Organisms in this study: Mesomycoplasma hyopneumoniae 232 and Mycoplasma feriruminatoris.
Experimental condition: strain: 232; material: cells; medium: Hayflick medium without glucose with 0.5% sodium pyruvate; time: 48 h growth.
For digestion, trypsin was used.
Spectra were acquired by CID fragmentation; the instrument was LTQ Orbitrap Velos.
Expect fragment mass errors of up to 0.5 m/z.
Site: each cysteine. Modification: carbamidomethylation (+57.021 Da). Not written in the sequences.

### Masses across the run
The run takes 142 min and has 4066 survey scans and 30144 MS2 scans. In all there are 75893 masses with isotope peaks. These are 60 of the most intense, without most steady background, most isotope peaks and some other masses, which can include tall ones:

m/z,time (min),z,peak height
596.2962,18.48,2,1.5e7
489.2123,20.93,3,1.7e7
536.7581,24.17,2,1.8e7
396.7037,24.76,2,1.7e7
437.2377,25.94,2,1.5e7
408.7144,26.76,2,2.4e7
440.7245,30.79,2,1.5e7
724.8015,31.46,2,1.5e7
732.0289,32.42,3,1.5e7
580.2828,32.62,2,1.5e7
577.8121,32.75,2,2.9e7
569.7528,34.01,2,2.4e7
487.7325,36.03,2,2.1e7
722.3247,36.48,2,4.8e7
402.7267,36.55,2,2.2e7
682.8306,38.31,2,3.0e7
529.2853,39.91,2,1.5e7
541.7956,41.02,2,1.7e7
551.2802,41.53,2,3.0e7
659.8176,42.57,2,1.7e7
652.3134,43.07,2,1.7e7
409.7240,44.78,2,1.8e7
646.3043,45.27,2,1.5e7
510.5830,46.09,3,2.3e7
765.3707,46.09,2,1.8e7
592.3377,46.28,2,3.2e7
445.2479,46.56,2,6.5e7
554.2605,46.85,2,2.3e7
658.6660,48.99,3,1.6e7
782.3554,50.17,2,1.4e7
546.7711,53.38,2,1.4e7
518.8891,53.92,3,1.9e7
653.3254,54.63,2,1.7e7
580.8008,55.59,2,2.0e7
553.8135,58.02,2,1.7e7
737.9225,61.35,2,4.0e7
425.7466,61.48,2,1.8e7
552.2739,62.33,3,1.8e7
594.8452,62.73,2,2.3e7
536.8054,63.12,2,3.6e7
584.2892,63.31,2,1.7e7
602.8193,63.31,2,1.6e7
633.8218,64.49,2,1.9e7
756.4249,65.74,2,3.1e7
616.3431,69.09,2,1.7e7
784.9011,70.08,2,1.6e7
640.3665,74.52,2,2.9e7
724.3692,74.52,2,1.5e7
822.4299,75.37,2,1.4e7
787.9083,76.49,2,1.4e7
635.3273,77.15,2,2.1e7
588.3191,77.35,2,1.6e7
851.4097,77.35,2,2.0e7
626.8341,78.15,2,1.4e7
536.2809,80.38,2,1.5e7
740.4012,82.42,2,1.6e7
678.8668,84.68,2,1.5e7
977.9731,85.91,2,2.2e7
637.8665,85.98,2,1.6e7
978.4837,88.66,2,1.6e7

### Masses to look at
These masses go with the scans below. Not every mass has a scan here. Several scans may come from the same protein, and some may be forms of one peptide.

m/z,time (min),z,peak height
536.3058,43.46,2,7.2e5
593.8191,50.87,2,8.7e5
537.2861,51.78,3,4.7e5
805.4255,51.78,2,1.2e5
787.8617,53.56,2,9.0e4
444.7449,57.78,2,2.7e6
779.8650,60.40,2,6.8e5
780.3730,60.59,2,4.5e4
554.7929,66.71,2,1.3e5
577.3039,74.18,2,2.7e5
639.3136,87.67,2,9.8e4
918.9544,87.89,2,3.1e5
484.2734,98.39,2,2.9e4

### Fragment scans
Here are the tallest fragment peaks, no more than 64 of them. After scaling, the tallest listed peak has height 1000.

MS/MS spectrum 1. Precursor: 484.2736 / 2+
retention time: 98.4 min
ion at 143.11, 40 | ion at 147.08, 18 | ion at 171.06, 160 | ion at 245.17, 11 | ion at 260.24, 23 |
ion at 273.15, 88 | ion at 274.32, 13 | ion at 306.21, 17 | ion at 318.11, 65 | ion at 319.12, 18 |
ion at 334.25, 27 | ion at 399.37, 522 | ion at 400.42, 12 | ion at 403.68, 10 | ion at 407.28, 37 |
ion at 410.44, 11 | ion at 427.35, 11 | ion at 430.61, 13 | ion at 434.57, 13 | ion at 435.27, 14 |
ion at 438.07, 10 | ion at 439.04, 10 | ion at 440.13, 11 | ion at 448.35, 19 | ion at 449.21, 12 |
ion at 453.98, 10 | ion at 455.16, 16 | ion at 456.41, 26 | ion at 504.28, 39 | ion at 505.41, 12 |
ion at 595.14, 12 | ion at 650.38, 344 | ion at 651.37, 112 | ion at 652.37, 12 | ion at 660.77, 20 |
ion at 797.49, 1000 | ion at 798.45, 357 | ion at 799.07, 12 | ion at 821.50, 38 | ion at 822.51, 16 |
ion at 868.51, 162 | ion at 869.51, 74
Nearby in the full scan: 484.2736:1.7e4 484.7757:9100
Peak identities: 143.11 (a2); 171.06 (b2); 260.24 (y2); 318.11 (b3); 399.37 (y6++); 407.28 (y3); 504.28 (b4); 505.41 (b4 iso1); 650.38 (y5); 651.37 (y5 iso1); 797.49 (y6); 798.45 (y6 iso1); 821.50 (b7); 822.51 (b7 iso1); 868.51 (y7); 869.51 (y7 iso1)
Top candidate: VAFWGFLK (prob. 0.99)

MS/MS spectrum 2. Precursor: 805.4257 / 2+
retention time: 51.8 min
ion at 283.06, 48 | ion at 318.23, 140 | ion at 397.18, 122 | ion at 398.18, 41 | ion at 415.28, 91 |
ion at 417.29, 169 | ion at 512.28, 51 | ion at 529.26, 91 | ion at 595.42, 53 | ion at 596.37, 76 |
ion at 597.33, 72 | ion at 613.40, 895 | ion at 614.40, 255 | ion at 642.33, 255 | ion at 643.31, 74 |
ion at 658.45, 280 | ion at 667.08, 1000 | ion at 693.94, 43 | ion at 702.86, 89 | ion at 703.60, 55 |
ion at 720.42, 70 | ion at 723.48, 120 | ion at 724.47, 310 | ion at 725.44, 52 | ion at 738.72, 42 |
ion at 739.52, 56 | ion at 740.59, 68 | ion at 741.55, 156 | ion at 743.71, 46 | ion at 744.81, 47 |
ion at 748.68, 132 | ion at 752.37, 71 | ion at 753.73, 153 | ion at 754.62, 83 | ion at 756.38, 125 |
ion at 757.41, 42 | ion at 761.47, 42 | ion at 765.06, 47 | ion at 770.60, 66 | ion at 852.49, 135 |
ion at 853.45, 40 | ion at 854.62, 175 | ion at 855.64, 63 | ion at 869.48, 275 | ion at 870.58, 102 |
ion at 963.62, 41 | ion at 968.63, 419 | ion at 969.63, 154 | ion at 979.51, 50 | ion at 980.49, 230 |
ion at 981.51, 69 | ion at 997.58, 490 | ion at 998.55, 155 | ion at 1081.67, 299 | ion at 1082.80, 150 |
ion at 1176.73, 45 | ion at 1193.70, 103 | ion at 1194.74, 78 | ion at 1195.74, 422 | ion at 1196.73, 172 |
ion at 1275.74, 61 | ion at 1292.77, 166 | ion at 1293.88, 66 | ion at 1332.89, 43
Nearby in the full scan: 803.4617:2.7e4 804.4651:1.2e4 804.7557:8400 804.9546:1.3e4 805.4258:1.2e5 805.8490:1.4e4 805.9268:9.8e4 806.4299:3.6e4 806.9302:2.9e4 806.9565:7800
Peak identities: 318.23 (y3); 397.18 (b3-H2O); 415.28 (b3); 417.29 (y4); 512.28 (b4-NH3); 529.26 (b4); 595.42 (y6-H2O); 596.37 (y6-NH3); 613.40 (y6); 642.33 (b5); 643.31 (b5 iso1); 667.08 (y12++); 723.48 (y7-H2O or b13-H2O++); 724.47 (y7-NH3); 725.44 (y7-NH3 iso1); 741.55 (y7); 748.68 (y13++); 756.38 (b6); 757.41 (b6 iso1); 852.49 (b7-NH3); 853.45 (b7-NH3 iso1); 854.62 (y8); 855.64 (y8 iso1); 869.48 (b7); 870.58 (b7 iso1); 968.63 (y9); 969.63 (y9 iso1); 979.51 (b8-H2O); 980.49 (b8-NH3); 981.51 (b8-NH3 iso1); 997.58 (b8); 998.55 (b8 iso1); 1081.67 (y10); 1082.80 (y10 iso1); 1176.73 (b10-NH3); 1193.70 (b10); 1194.74 (b10 iso1); 1195.74 (y11); 1196.73 (y11 iso1); 1275.74 (b11-NH3); 1292.77 (b11); 1293.88 (b11 iso1)
Top candidate: NYHNLNIQPVVGNK (prob. 0.99)

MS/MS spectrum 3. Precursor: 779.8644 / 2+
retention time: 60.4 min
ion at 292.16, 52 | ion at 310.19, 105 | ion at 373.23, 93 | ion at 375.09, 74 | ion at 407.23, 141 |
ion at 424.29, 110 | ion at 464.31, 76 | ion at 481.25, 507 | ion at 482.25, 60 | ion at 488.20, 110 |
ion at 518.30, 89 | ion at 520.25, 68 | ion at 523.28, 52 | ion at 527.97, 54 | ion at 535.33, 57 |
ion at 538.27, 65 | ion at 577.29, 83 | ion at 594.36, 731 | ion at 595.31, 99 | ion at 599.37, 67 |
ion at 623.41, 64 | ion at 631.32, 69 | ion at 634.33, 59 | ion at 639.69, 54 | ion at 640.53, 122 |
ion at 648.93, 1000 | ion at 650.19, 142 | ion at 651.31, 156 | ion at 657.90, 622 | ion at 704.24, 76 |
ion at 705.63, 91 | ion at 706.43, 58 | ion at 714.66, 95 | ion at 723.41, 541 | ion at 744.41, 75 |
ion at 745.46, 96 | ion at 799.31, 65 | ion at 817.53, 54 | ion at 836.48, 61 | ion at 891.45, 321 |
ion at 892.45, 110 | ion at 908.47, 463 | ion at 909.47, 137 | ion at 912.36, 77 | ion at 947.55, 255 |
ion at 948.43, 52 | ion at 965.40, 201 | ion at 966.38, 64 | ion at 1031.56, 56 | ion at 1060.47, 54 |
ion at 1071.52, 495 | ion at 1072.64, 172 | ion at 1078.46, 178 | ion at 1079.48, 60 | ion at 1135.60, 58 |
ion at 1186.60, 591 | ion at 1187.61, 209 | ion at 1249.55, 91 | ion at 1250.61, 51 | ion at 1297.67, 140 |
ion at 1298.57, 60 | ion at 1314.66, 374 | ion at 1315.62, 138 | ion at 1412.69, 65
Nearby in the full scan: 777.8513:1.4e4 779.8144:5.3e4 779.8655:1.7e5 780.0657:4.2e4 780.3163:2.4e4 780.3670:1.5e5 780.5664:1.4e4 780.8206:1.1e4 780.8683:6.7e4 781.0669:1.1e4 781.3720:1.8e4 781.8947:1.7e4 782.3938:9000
Peak identities: 292.16 (y2-H2O); 310.19 (y2); 373.23 (b3); 407.23 (y3-NH3); 424.29 (y3); 464.31 (y4-NH3); 481.25 (y4); 482.25 (y4 iso1); 488.20 (b4); 577.29 (y5-NH3); 594.36 (y5); 595.31 (y5 iso1); 623.41 (a5); 634.33 (b5-NH3); 648.93 (y11-H2O++); 651.31 (b5); 657.90 (y11++); 723.41 (y6); 836.48 (b7); 891.45 (y8-NH3); 892.45 (y8-NH3 iso1); 908.47 (y8); 909.47 (y8 iso1); 947.55 (b8-H2O); 965.40 (b8); 966.38 (b8 iso1); 1060.47 (b9-H2O); 1071.52 (y9); 1072.64 (y9 iso1); 1078.46 (b9); 1079.48 (b9 iso1); 1135.60 (b10); 1186.60 (y10); 1187.61 (y10 iso1); 1249.55 (b11); 1250.61 (b11 iso1); 1297.67 (y11-NH3); 1298.57 (y11-NH3 iso1); 1314.66 (y11); 1315.62 (y11 iso1); 1412.69 (b12)
Top candidate: IMQDYQGELGNYK (prob. 0.98)

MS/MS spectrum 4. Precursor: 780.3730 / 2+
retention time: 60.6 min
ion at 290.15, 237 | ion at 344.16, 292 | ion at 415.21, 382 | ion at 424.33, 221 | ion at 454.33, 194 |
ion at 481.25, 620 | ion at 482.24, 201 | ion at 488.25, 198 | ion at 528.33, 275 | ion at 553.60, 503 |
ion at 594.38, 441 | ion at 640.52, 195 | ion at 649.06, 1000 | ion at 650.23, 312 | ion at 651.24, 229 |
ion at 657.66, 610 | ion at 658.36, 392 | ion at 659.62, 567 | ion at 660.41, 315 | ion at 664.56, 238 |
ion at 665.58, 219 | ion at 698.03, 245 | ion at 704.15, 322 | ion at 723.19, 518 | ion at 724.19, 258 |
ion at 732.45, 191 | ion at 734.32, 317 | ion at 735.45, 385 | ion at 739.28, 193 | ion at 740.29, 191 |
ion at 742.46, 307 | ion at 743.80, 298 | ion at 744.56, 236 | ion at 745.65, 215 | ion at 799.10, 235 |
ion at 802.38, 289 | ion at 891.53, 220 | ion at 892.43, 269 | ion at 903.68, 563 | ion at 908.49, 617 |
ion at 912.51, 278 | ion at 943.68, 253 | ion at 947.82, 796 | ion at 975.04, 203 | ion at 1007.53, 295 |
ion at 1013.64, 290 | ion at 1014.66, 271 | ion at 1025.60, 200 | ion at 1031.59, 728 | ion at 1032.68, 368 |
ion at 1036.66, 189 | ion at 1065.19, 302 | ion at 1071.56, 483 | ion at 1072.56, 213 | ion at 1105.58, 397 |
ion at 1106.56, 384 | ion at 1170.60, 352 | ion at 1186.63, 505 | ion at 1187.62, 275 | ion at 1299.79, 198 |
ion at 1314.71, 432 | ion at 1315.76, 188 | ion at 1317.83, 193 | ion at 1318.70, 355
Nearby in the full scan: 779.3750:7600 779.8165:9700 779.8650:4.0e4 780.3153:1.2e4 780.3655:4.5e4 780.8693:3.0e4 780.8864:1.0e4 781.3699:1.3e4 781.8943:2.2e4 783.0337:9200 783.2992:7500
Peak identities: 424.33 (y3); 481.25 (y4); 482.24 (y4 iso1); 488.25 (b4); 594.38 (y5); 908.49 (y8); 1071.56 (y9); 1072.56 (y9 iso1); 1186.63 (y10); 1187.62 (y10 iso1); 1314.71 (y11); 1315.76 (y11 iso1)
Top candidate: IMQDYQGELGNYK isolated at M+1 (prob. 0.90)

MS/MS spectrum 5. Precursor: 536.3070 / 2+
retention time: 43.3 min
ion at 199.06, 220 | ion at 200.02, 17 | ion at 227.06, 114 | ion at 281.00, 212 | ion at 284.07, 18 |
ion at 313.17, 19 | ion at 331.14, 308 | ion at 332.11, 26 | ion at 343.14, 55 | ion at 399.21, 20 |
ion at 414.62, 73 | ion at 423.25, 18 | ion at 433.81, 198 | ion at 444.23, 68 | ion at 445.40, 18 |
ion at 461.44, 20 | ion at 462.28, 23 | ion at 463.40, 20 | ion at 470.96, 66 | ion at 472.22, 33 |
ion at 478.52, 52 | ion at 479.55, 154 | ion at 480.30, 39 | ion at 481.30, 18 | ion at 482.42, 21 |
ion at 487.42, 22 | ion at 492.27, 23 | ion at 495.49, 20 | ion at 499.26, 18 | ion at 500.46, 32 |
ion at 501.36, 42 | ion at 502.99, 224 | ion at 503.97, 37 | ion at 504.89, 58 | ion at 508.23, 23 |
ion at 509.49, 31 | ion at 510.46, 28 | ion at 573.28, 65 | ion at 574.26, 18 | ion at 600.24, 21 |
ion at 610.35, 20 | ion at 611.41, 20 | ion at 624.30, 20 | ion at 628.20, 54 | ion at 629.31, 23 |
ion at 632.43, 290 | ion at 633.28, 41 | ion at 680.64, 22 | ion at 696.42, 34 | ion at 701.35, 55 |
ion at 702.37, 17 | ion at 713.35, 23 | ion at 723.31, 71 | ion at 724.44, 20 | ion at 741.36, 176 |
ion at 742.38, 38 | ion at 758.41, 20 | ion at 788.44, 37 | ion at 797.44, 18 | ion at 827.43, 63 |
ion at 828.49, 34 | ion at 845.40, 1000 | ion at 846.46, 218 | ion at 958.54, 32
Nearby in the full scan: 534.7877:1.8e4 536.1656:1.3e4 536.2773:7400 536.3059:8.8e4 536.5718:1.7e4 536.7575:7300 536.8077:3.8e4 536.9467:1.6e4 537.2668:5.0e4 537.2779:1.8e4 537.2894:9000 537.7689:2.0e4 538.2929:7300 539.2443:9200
Peak identities: 199.06 (a2); 227.06 (b2); 331.14 (y3); 343.14 (a4); 444.23 (y4); 445.40 (y4 iso1); 479.55 (y9++); 499.26 (b5); 573.28 (y5); 574.26 (y5 iso1); 600.24 (a6); 628.20 (b6); 629.31 (b6 iso1); 701.35 (y6); 702.37 (y6 iso1); 713.35 (a7); 723.31 (b7-H2O); 741.36 (b7); 742.38 (b7 iso1); 788.44 (y7); 827.43 (y8-H2O); 828.49 (y8-H2O iso1); 845.40 (y8); 846.46 (y8 iso1); 958.54 (y9)
Top candidate: IIGSQEIPSK (prob. 0.99)

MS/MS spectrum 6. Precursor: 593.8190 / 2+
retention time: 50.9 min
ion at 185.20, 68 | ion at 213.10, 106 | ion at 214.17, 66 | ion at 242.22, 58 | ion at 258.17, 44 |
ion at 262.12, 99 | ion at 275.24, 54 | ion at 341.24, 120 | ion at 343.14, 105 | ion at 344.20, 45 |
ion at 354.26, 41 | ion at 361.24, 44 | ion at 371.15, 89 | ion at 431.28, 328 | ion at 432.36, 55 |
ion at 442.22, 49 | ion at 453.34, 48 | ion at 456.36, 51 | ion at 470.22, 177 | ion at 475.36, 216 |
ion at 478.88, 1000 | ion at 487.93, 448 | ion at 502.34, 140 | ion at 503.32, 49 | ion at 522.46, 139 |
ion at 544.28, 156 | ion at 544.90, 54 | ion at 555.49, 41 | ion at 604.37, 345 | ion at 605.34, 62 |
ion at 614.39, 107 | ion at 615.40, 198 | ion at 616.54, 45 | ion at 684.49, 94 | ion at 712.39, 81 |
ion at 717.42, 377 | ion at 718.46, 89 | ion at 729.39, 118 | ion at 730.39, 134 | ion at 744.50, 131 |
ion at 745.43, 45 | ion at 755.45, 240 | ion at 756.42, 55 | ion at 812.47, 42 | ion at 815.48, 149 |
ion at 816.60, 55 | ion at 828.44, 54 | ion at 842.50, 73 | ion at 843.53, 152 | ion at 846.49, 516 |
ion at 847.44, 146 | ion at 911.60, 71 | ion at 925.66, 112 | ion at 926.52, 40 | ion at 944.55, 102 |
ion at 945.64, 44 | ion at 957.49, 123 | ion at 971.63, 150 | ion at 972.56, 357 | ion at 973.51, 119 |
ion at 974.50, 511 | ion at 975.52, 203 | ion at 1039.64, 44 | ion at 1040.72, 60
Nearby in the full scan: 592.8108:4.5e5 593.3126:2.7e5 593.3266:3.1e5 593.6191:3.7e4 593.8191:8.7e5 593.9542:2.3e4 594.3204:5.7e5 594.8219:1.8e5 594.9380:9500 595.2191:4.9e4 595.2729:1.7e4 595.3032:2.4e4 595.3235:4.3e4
Peak identities: 185.20 (a2); 213.10 (b2); 262.12 (y2); 341.24 (b3); 343.14 (y3-H2O); 361.24 (y3); 442.22 (a4); 453.34 (b4-NH3); 470.22 (b4); 475.36 (y4); 478.88 (y8-H2O++); 487.93 (y8++); 544.28 (y9++); 604.37 (y5); 605.34 (y5 iso1); 712.39 (b6); 717.42 (y6); 718.46 (y6 iso1); 828.44 (y7-H2O); 846.49 (y7); 847.44 (y7 iso1); 925.66 (b8); 926.52 (b8 iso1); 957.49 (y8-NH3); 974.50 (y8); 975.52 (y8 iso1)
Top candidate: VLQEIENVDK (prob. 0.99)

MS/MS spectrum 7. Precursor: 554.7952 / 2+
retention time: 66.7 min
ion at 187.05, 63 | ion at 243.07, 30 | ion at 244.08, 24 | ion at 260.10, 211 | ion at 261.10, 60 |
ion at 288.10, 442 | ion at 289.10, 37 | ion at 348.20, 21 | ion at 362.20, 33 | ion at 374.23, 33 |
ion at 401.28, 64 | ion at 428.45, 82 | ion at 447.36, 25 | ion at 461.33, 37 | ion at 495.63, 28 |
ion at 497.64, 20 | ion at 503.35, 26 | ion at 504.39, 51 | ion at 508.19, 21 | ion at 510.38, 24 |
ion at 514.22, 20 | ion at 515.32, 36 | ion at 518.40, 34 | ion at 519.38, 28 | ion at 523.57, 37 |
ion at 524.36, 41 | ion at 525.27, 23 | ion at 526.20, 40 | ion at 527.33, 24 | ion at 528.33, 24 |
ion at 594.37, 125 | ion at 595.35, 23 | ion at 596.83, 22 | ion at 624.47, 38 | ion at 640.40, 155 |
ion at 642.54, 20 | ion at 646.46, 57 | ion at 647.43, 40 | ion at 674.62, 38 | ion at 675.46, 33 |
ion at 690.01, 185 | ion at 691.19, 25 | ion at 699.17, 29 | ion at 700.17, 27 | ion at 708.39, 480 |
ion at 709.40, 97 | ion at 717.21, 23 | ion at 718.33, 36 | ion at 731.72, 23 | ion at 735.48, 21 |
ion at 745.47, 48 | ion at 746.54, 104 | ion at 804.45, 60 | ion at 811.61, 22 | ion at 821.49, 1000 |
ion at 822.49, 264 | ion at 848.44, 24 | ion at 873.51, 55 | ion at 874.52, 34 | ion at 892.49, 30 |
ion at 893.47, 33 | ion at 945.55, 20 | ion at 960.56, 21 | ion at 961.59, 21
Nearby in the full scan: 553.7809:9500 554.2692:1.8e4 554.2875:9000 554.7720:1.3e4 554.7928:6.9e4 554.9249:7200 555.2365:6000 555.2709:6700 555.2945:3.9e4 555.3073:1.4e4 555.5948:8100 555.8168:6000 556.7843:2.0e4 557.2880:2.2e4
Peak identities: 260.10 (a2); 288.10 (b2); 374.23 (y3); 401.28 (b3); 515.32 (b4); 594.37 (y5); 595.35 (y5 iso1); 708.39 (y6); 709.40 (y6 iso1); 718.33 (b6-NH3); 735.48 (b6); 804.45 (y7-NH3); 821.49 (y7); 822.49 (y7 iso1); 848.44 (b7); 945.55 (b8-NH3)
Top candidate: TWINGYINK (prob. 0.99)

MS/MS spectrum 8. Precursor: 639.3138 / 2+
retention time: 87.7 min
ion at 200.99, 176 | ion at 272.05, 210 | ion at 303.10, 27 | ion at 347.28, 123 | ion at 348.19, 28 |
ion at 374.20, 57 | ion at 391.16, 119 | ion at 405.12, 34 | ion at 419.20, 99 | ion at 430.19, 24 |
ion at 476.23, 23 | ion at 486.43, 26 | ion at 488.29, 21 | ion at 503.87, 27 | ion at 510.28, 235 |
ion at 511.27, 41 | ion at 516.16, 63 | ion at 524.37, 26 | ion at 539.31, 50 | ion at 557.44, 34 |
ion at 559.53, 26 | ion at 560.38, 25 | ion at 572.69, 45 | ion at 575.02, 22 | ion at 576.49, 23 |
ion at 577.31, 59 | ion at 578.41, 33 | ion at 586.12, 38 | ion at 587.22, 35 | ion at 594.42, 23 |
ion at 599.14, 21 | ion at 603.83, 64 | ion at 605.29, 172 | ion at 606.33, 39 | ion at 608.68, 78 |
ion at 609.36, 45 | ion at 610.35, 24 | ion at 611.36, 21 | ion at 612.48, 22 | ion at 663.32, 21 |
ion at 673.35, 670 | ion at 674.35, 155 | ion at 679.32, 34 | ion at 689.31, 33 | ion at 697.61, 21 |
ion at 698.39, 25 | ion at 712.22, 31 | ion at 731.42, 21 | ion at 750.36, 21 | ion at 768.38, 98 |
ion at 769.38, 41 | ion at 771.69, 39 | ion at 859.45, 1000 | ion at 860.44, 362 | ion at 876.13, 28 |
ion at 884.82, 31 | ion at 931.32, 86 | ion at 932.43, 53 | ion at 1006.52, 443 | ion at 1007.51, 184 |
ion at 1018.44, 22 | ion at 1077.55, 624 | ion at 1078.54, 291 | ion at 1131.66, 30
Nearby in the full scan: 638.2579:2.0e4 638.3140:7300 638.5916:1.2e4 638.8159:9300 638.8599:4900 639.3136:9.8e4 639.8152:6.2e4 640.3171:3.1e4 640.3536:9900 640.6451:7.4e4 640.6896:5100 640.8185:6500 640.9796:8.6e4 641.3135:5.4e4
Peak identities: 200.99 (b2); 272.05 (b3); 347.28 (y3); 391.16 (a4); 419.20 (b4); 430.19 (y6++); 503.87 (y7++); 510.28 (y4); 511.27 (y4 iso1); 539.31 (y8++); 577.31 (a5); 603.83 (y9++); 605.29 (b5); 606.33 (b5 iso1); 673.35 (y5); 674.35 (y5 iso1); 750.36 (b6-H2O); 768.38 (b6); 769.38 (b6 iso1); 859.45 (y6); 860.44 (y6 iso1); 931.32 (b7); 932.43 (b7 iso1); 1006.52 (y7); 1007.51 (y7 iso1); 1018.44 (b8); 1077.55 (y8); 1078.54 (y8 iso1); 1131.66 (b9)
Top candidate: AEAFWYYSLK (prob. 0.99)

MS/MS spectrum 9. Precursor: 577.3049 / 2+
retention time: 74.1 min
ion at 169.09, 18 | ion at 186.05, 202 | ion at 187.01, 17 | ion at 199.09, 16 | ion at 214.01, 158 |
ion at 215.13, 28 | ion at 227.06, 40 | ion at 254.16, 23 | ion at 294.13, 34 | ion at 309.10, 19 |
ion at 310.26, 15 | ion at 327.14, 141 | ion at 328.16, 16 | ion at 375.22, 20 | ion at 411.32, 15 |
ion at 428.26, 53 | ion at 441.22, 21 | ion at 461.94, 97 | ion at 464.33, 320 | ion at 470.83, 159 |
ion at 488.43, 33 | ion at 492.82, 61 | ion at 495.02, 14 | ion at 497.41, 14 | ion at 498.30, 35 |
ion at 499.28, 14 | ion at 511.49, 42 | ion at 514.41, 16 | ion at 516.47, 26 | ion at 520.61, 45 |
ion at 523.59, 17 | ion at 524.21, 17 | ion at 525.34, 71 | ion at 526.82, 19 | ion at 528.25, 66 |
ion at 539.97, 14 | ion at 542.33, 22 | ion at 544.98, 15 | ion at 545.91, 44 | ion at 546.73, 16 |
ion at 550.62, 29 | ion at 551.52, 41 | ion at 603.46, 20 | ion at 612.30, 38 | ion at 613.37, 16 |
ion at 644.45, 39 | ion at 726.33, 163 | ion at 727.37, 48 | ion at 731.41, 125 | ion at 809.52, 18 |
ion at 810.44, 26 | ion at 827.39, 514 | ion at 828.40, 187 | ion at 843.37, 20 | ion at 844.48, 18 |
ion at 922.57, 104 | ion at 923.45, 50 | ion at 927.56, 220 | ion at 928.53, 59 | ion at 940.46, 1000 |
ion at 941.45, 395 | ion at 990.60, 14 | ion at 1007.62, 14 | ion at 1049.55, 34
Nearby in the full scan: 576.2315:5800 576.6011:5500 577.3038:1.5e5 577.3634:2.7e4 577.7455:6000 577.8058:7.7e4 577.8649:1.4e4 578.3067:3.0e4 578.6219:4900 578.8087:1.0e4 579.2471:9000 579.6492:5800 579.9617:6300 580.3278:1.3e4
Peak identities: 186.05 (a2); 214.01 (b2); 294.13 (y2); 327.14 (b3); 428.26 (b4); 441.22 (y3); 461.94 (y8-H2O++); 470.83 (y8++); 498.30 (y4); 499.28 (y4 iso1); 525.34 (b5-NH3); 542.33 (b5); 612.30 (y5); 613.37 (y5 iso1); 726.33 (y6); 727.37 (y6 iso1); 810.44 (y7-NH3); 827.39 (y7); 828.40 (y7 iso1); 940.46 (y8); 941.45 (y8 iso1)
Top candidate: NVLTNNGFFK (prob. 0.99)

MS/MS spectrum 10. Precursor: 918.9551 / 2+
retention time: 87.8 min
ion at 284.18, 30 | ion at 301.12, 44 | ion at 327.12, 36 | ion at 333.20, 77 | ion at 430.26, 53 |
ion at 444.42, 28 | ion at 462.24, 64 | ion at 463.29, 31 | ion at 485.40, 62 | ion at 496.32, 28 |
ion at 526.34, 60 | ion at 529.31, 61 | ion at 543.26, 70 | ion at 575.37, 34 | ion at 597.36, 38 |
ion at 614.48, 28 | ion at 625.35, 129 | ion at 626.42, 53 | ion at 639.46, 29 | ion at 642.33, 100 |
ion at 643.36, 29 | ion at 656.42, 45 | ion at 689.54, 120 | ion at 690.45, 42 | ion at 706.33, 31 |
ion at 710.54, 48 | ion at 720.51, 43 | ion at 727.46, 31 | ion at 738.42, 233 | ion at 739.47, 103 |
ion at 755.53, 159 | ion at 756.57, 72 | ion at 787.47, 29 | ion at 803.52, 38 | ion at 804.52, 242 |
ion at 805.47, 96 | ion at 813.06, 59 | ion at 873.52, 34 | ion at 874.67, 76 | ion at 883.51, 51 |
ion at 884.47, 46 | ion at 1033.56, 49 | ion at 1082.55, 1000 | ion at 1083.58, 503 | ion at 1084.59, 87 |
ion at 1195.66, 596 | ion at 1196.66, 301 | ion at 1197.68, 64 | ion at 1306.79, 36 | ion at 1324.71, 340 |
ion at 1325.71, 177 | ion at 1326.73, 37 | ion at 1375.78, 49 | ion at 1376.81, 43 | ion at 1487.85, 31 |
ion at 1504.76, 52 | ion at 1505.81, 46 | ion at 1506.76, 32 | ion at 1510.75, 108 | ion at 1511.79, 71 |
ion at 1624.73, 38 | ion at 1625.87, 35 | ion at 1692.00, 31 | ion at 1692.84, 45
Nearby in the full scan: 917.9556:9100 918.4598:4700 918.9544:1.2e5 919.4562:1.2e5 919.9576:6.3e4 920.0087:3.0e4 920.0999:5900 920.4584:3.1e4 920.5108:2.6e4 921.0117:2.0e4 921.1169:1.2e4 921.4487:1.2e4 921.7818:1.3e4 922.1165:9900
Peak identities: 327.12 (b3); 333.20 (y3); 444.42 (y4-H2O); 462.24 (y4); 485.40 (a4); 496.32 (b4-NH3); 575.37 (y5); 614.48 (a5); 625.35 (b5-NH3); 626.42 (b5-NH3 iso1); 642.33 (b5); 643.36 (b5 iso1); 689.54 (y6); 690.45 (y6 iso1); 727.46 (a6); 738.42 (b6-NH3); 739.47 (b6-NH3 iso1); 755.53 (b6); 756.57 (b6 iso1); 787.47 (y7-NH3); 804.52 (y7); 805.47 (y7 iso1); 813.06 (y13++); 1033.56 (b8); 1082.55 (y9); 1083.58 (y9 iso1); 1195.66 (y10); 1196.66 (y10 iso1); 1306.79 (y11-H2O); 1324.71 (y11); 1325.71 (y11 iso1); 1375.78 (b11); 1376.81 (b11 iso1); 1487.85 (b12-NH3); 1504.76 (b12); 1505.81 (b12 iso1); 1510.75 (y12); 1511.79 (y12 iso1); 1624.73 (y13); 1625.87 (y13 iso1)
Top candidate: VLNWELYDDNLESVK (prob. 0.99)

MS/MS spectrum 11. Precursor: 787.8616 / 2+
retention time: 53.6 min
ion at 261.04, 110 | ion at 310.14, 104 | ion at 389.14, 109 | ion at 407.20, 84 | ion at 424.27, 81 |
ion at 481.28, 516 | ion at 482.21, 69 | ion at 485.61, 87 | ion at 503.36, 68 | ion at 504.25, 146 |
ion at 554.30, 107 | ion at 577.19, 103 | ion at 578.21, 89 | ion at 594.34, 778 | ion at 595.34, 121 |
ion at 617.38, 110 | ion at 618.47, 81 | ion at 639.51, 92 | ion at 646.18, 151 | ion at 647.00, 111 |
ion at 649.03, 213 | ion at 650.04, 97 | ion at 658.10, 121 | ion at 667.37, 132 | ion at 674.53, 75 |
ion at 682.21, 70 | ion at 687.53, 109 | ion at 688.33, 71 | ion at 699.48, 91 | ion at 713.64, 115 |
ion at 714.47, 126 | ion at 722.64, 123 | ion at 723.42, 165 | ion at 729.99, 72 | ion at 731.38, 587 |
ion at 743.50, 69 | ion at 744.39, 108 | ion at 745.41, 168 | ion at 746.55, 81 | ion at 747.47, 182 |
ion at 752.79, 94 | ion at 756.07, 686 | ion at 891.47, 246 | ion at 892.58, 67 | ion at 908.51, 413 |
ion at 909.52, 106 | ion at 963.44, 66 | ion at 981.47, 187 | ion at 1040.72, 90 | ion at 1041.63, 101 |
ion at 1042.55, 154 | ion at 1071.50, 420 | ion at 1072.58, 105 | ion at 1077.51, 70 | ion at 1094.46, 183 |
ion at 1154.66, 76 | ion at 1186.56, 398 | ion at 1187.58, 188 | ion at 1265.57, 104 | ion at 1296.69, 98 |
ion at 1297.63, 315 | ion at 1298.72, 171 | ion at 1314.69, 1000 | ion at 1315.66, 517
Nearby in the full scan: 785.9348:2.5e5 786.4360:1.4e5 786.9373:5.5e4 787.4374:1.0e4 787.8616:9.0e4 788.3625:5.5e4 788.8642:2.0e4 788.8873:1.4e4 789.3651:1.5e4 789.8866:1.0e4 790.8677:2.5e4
Against scan 3, this peptide measures about 15.99 Da heavier. Shared peaks include that scan's y4, y5, y6, y8, y9, y10, y11 and y11++. Moved by the same mass: that scan's b3 to 389.14, b4 to 504.25, b5 to 667.37, b8 to 981.47, b9 to 1094.46.
Peak identities: 261.04 (b2); 310.14 (y2); 389.14 (b3); 407.20 (y3-NH3); 424.27 (y3); 481.28 (y4); 482.21 (y4 iso1); 504.25 (b4); 594.34 (y5); 595.34 (y5 iso1); 658.10 (y11++); 667.37 (b5); 723.42 (y6); 731.38 (y12++); 891.47 (y8-NH3); 892.58 (y8-NH3 iso1); 908.51 (y8); 909.52 (y8 iso1); 963.44 (b8-H2O); 981.47 (b8); 1071.50 (y9); 1072.58 (y9 iso1); 1077.51 (b9-NH3); 1094.46 (b9); 1186.56 (y10); 1187.58 (y10 iso1); 1265.57 (b11); 1297.63 (y11-NH3); 1298.72 (y11-NH3 iso1); 1314.69 (y11); 1315.66 (y11 iso1)
Top candidate: IM(ox)QDYQGELGNYK (prob. 0.99)

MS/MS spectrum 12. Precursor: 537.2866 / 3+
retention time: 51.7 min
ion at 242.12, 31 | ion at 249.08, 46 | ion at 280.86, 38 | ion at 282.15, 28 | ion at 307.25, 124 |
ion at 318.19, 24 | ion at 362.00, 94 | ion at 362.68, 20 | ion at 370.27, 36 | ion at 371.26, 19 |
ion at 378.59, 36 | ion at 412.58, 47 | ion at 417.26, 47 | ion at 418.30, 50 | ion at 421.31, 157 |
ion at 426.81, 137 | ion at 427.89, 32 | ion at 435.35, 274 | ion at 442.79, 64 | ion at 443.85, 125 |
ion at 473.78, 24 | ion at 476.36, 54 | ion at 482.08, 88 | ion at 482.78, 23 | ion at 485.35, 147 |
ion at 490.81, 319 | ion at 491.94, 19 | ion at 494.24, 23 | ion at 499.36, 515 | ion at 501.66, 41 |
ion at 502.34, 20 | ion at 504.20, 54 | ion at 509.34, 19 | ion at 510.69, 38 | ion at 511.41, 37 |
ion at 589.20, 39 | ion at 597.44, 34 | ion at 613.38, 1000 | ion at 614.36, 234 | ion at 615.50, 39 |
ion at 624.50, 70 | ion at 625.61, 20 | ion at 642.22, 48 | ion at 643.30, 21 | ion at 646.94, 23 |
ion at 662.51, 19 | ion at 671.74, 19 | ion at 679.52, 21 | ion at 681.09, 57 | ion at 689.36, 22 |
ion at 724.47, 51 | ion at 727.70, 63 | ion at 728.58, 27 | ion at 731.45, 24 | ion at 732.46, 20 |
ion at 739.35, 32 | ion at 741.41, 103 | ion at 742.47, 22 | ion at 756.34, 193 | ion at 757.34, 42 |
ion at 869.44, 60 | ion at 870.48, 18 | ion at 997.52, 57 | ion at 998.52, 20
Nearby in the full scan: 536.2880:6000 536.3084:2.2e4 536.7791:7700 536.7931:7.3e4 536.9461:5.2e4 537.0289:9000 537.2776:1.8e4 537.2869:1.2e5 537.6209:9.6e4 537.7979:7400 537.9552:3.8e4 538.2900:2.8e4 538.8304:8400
The same neutral mass as scan 2, at another charge and at about the same time. The peaks in common include scan 2's b5, b6, b7, b8, y3, y4, y6 and y7.
Peak identities: 307.25 (y6++); 318.19 (y3); 417.26 (y4); 435.35 (b7++); 499.36 (b8++); 597.44 (b10++); 613.38 (y6); 642.22 (b5); 643.30 (b5 iso1); 646.94 (b11++); 741.41 (y7); 742.47 (y7 iso1); 756.34 (b6); 757.34 (b6 iso1); 869.44 (b7); 870.48 (b7 iso1); 997.52 (b8); 998.52 (b8 iso1)
Top candidate: NYHNLNIQPVVGNK (prob. 0.99)

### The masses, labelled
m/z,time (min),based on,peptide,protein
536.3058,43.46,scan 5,IIGSQEIPSK,mhp165
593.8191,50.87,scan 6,VLQEIENVDK,mhp165
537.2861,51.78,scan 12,NYHNLNIQPVVGNK,mhp165
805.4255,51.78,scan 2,NYHNLNIQPVVGNK,mhp165
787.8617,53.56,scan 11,IM(ox)QDYQGELGNYK,mhp165
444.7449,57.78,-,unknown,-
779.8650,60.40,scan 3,IMQDYQGELGNYK,mhp165
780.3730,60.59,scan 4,IMQDYQGELGNYK isolated at M+1,mhp165
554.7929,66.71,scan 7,TWINGYINK,mhp165
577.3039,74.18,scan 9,NVLTNNGFFK,mhp165
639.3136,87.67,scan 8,AEAFWYYSLK,mhp165
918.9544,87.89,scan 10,VLNWELYDDNLESVK,mhp165
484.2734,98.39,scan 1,VAFWGFLK,mhp165

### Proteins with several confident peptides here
- Scans 1, 2, 3, 4, 5, 6, 7, 8, 9, 10, 11 and 12: 9 peptides of PDxFFG protein (mhp165, Q601N7, Mesomycoplasma hyopneumoniae). These scans cover residues 1742-1751, 1756-1765, 1791-1836, 1843-1857, 1875-1884 and 1905-1912 of its 2047 residues.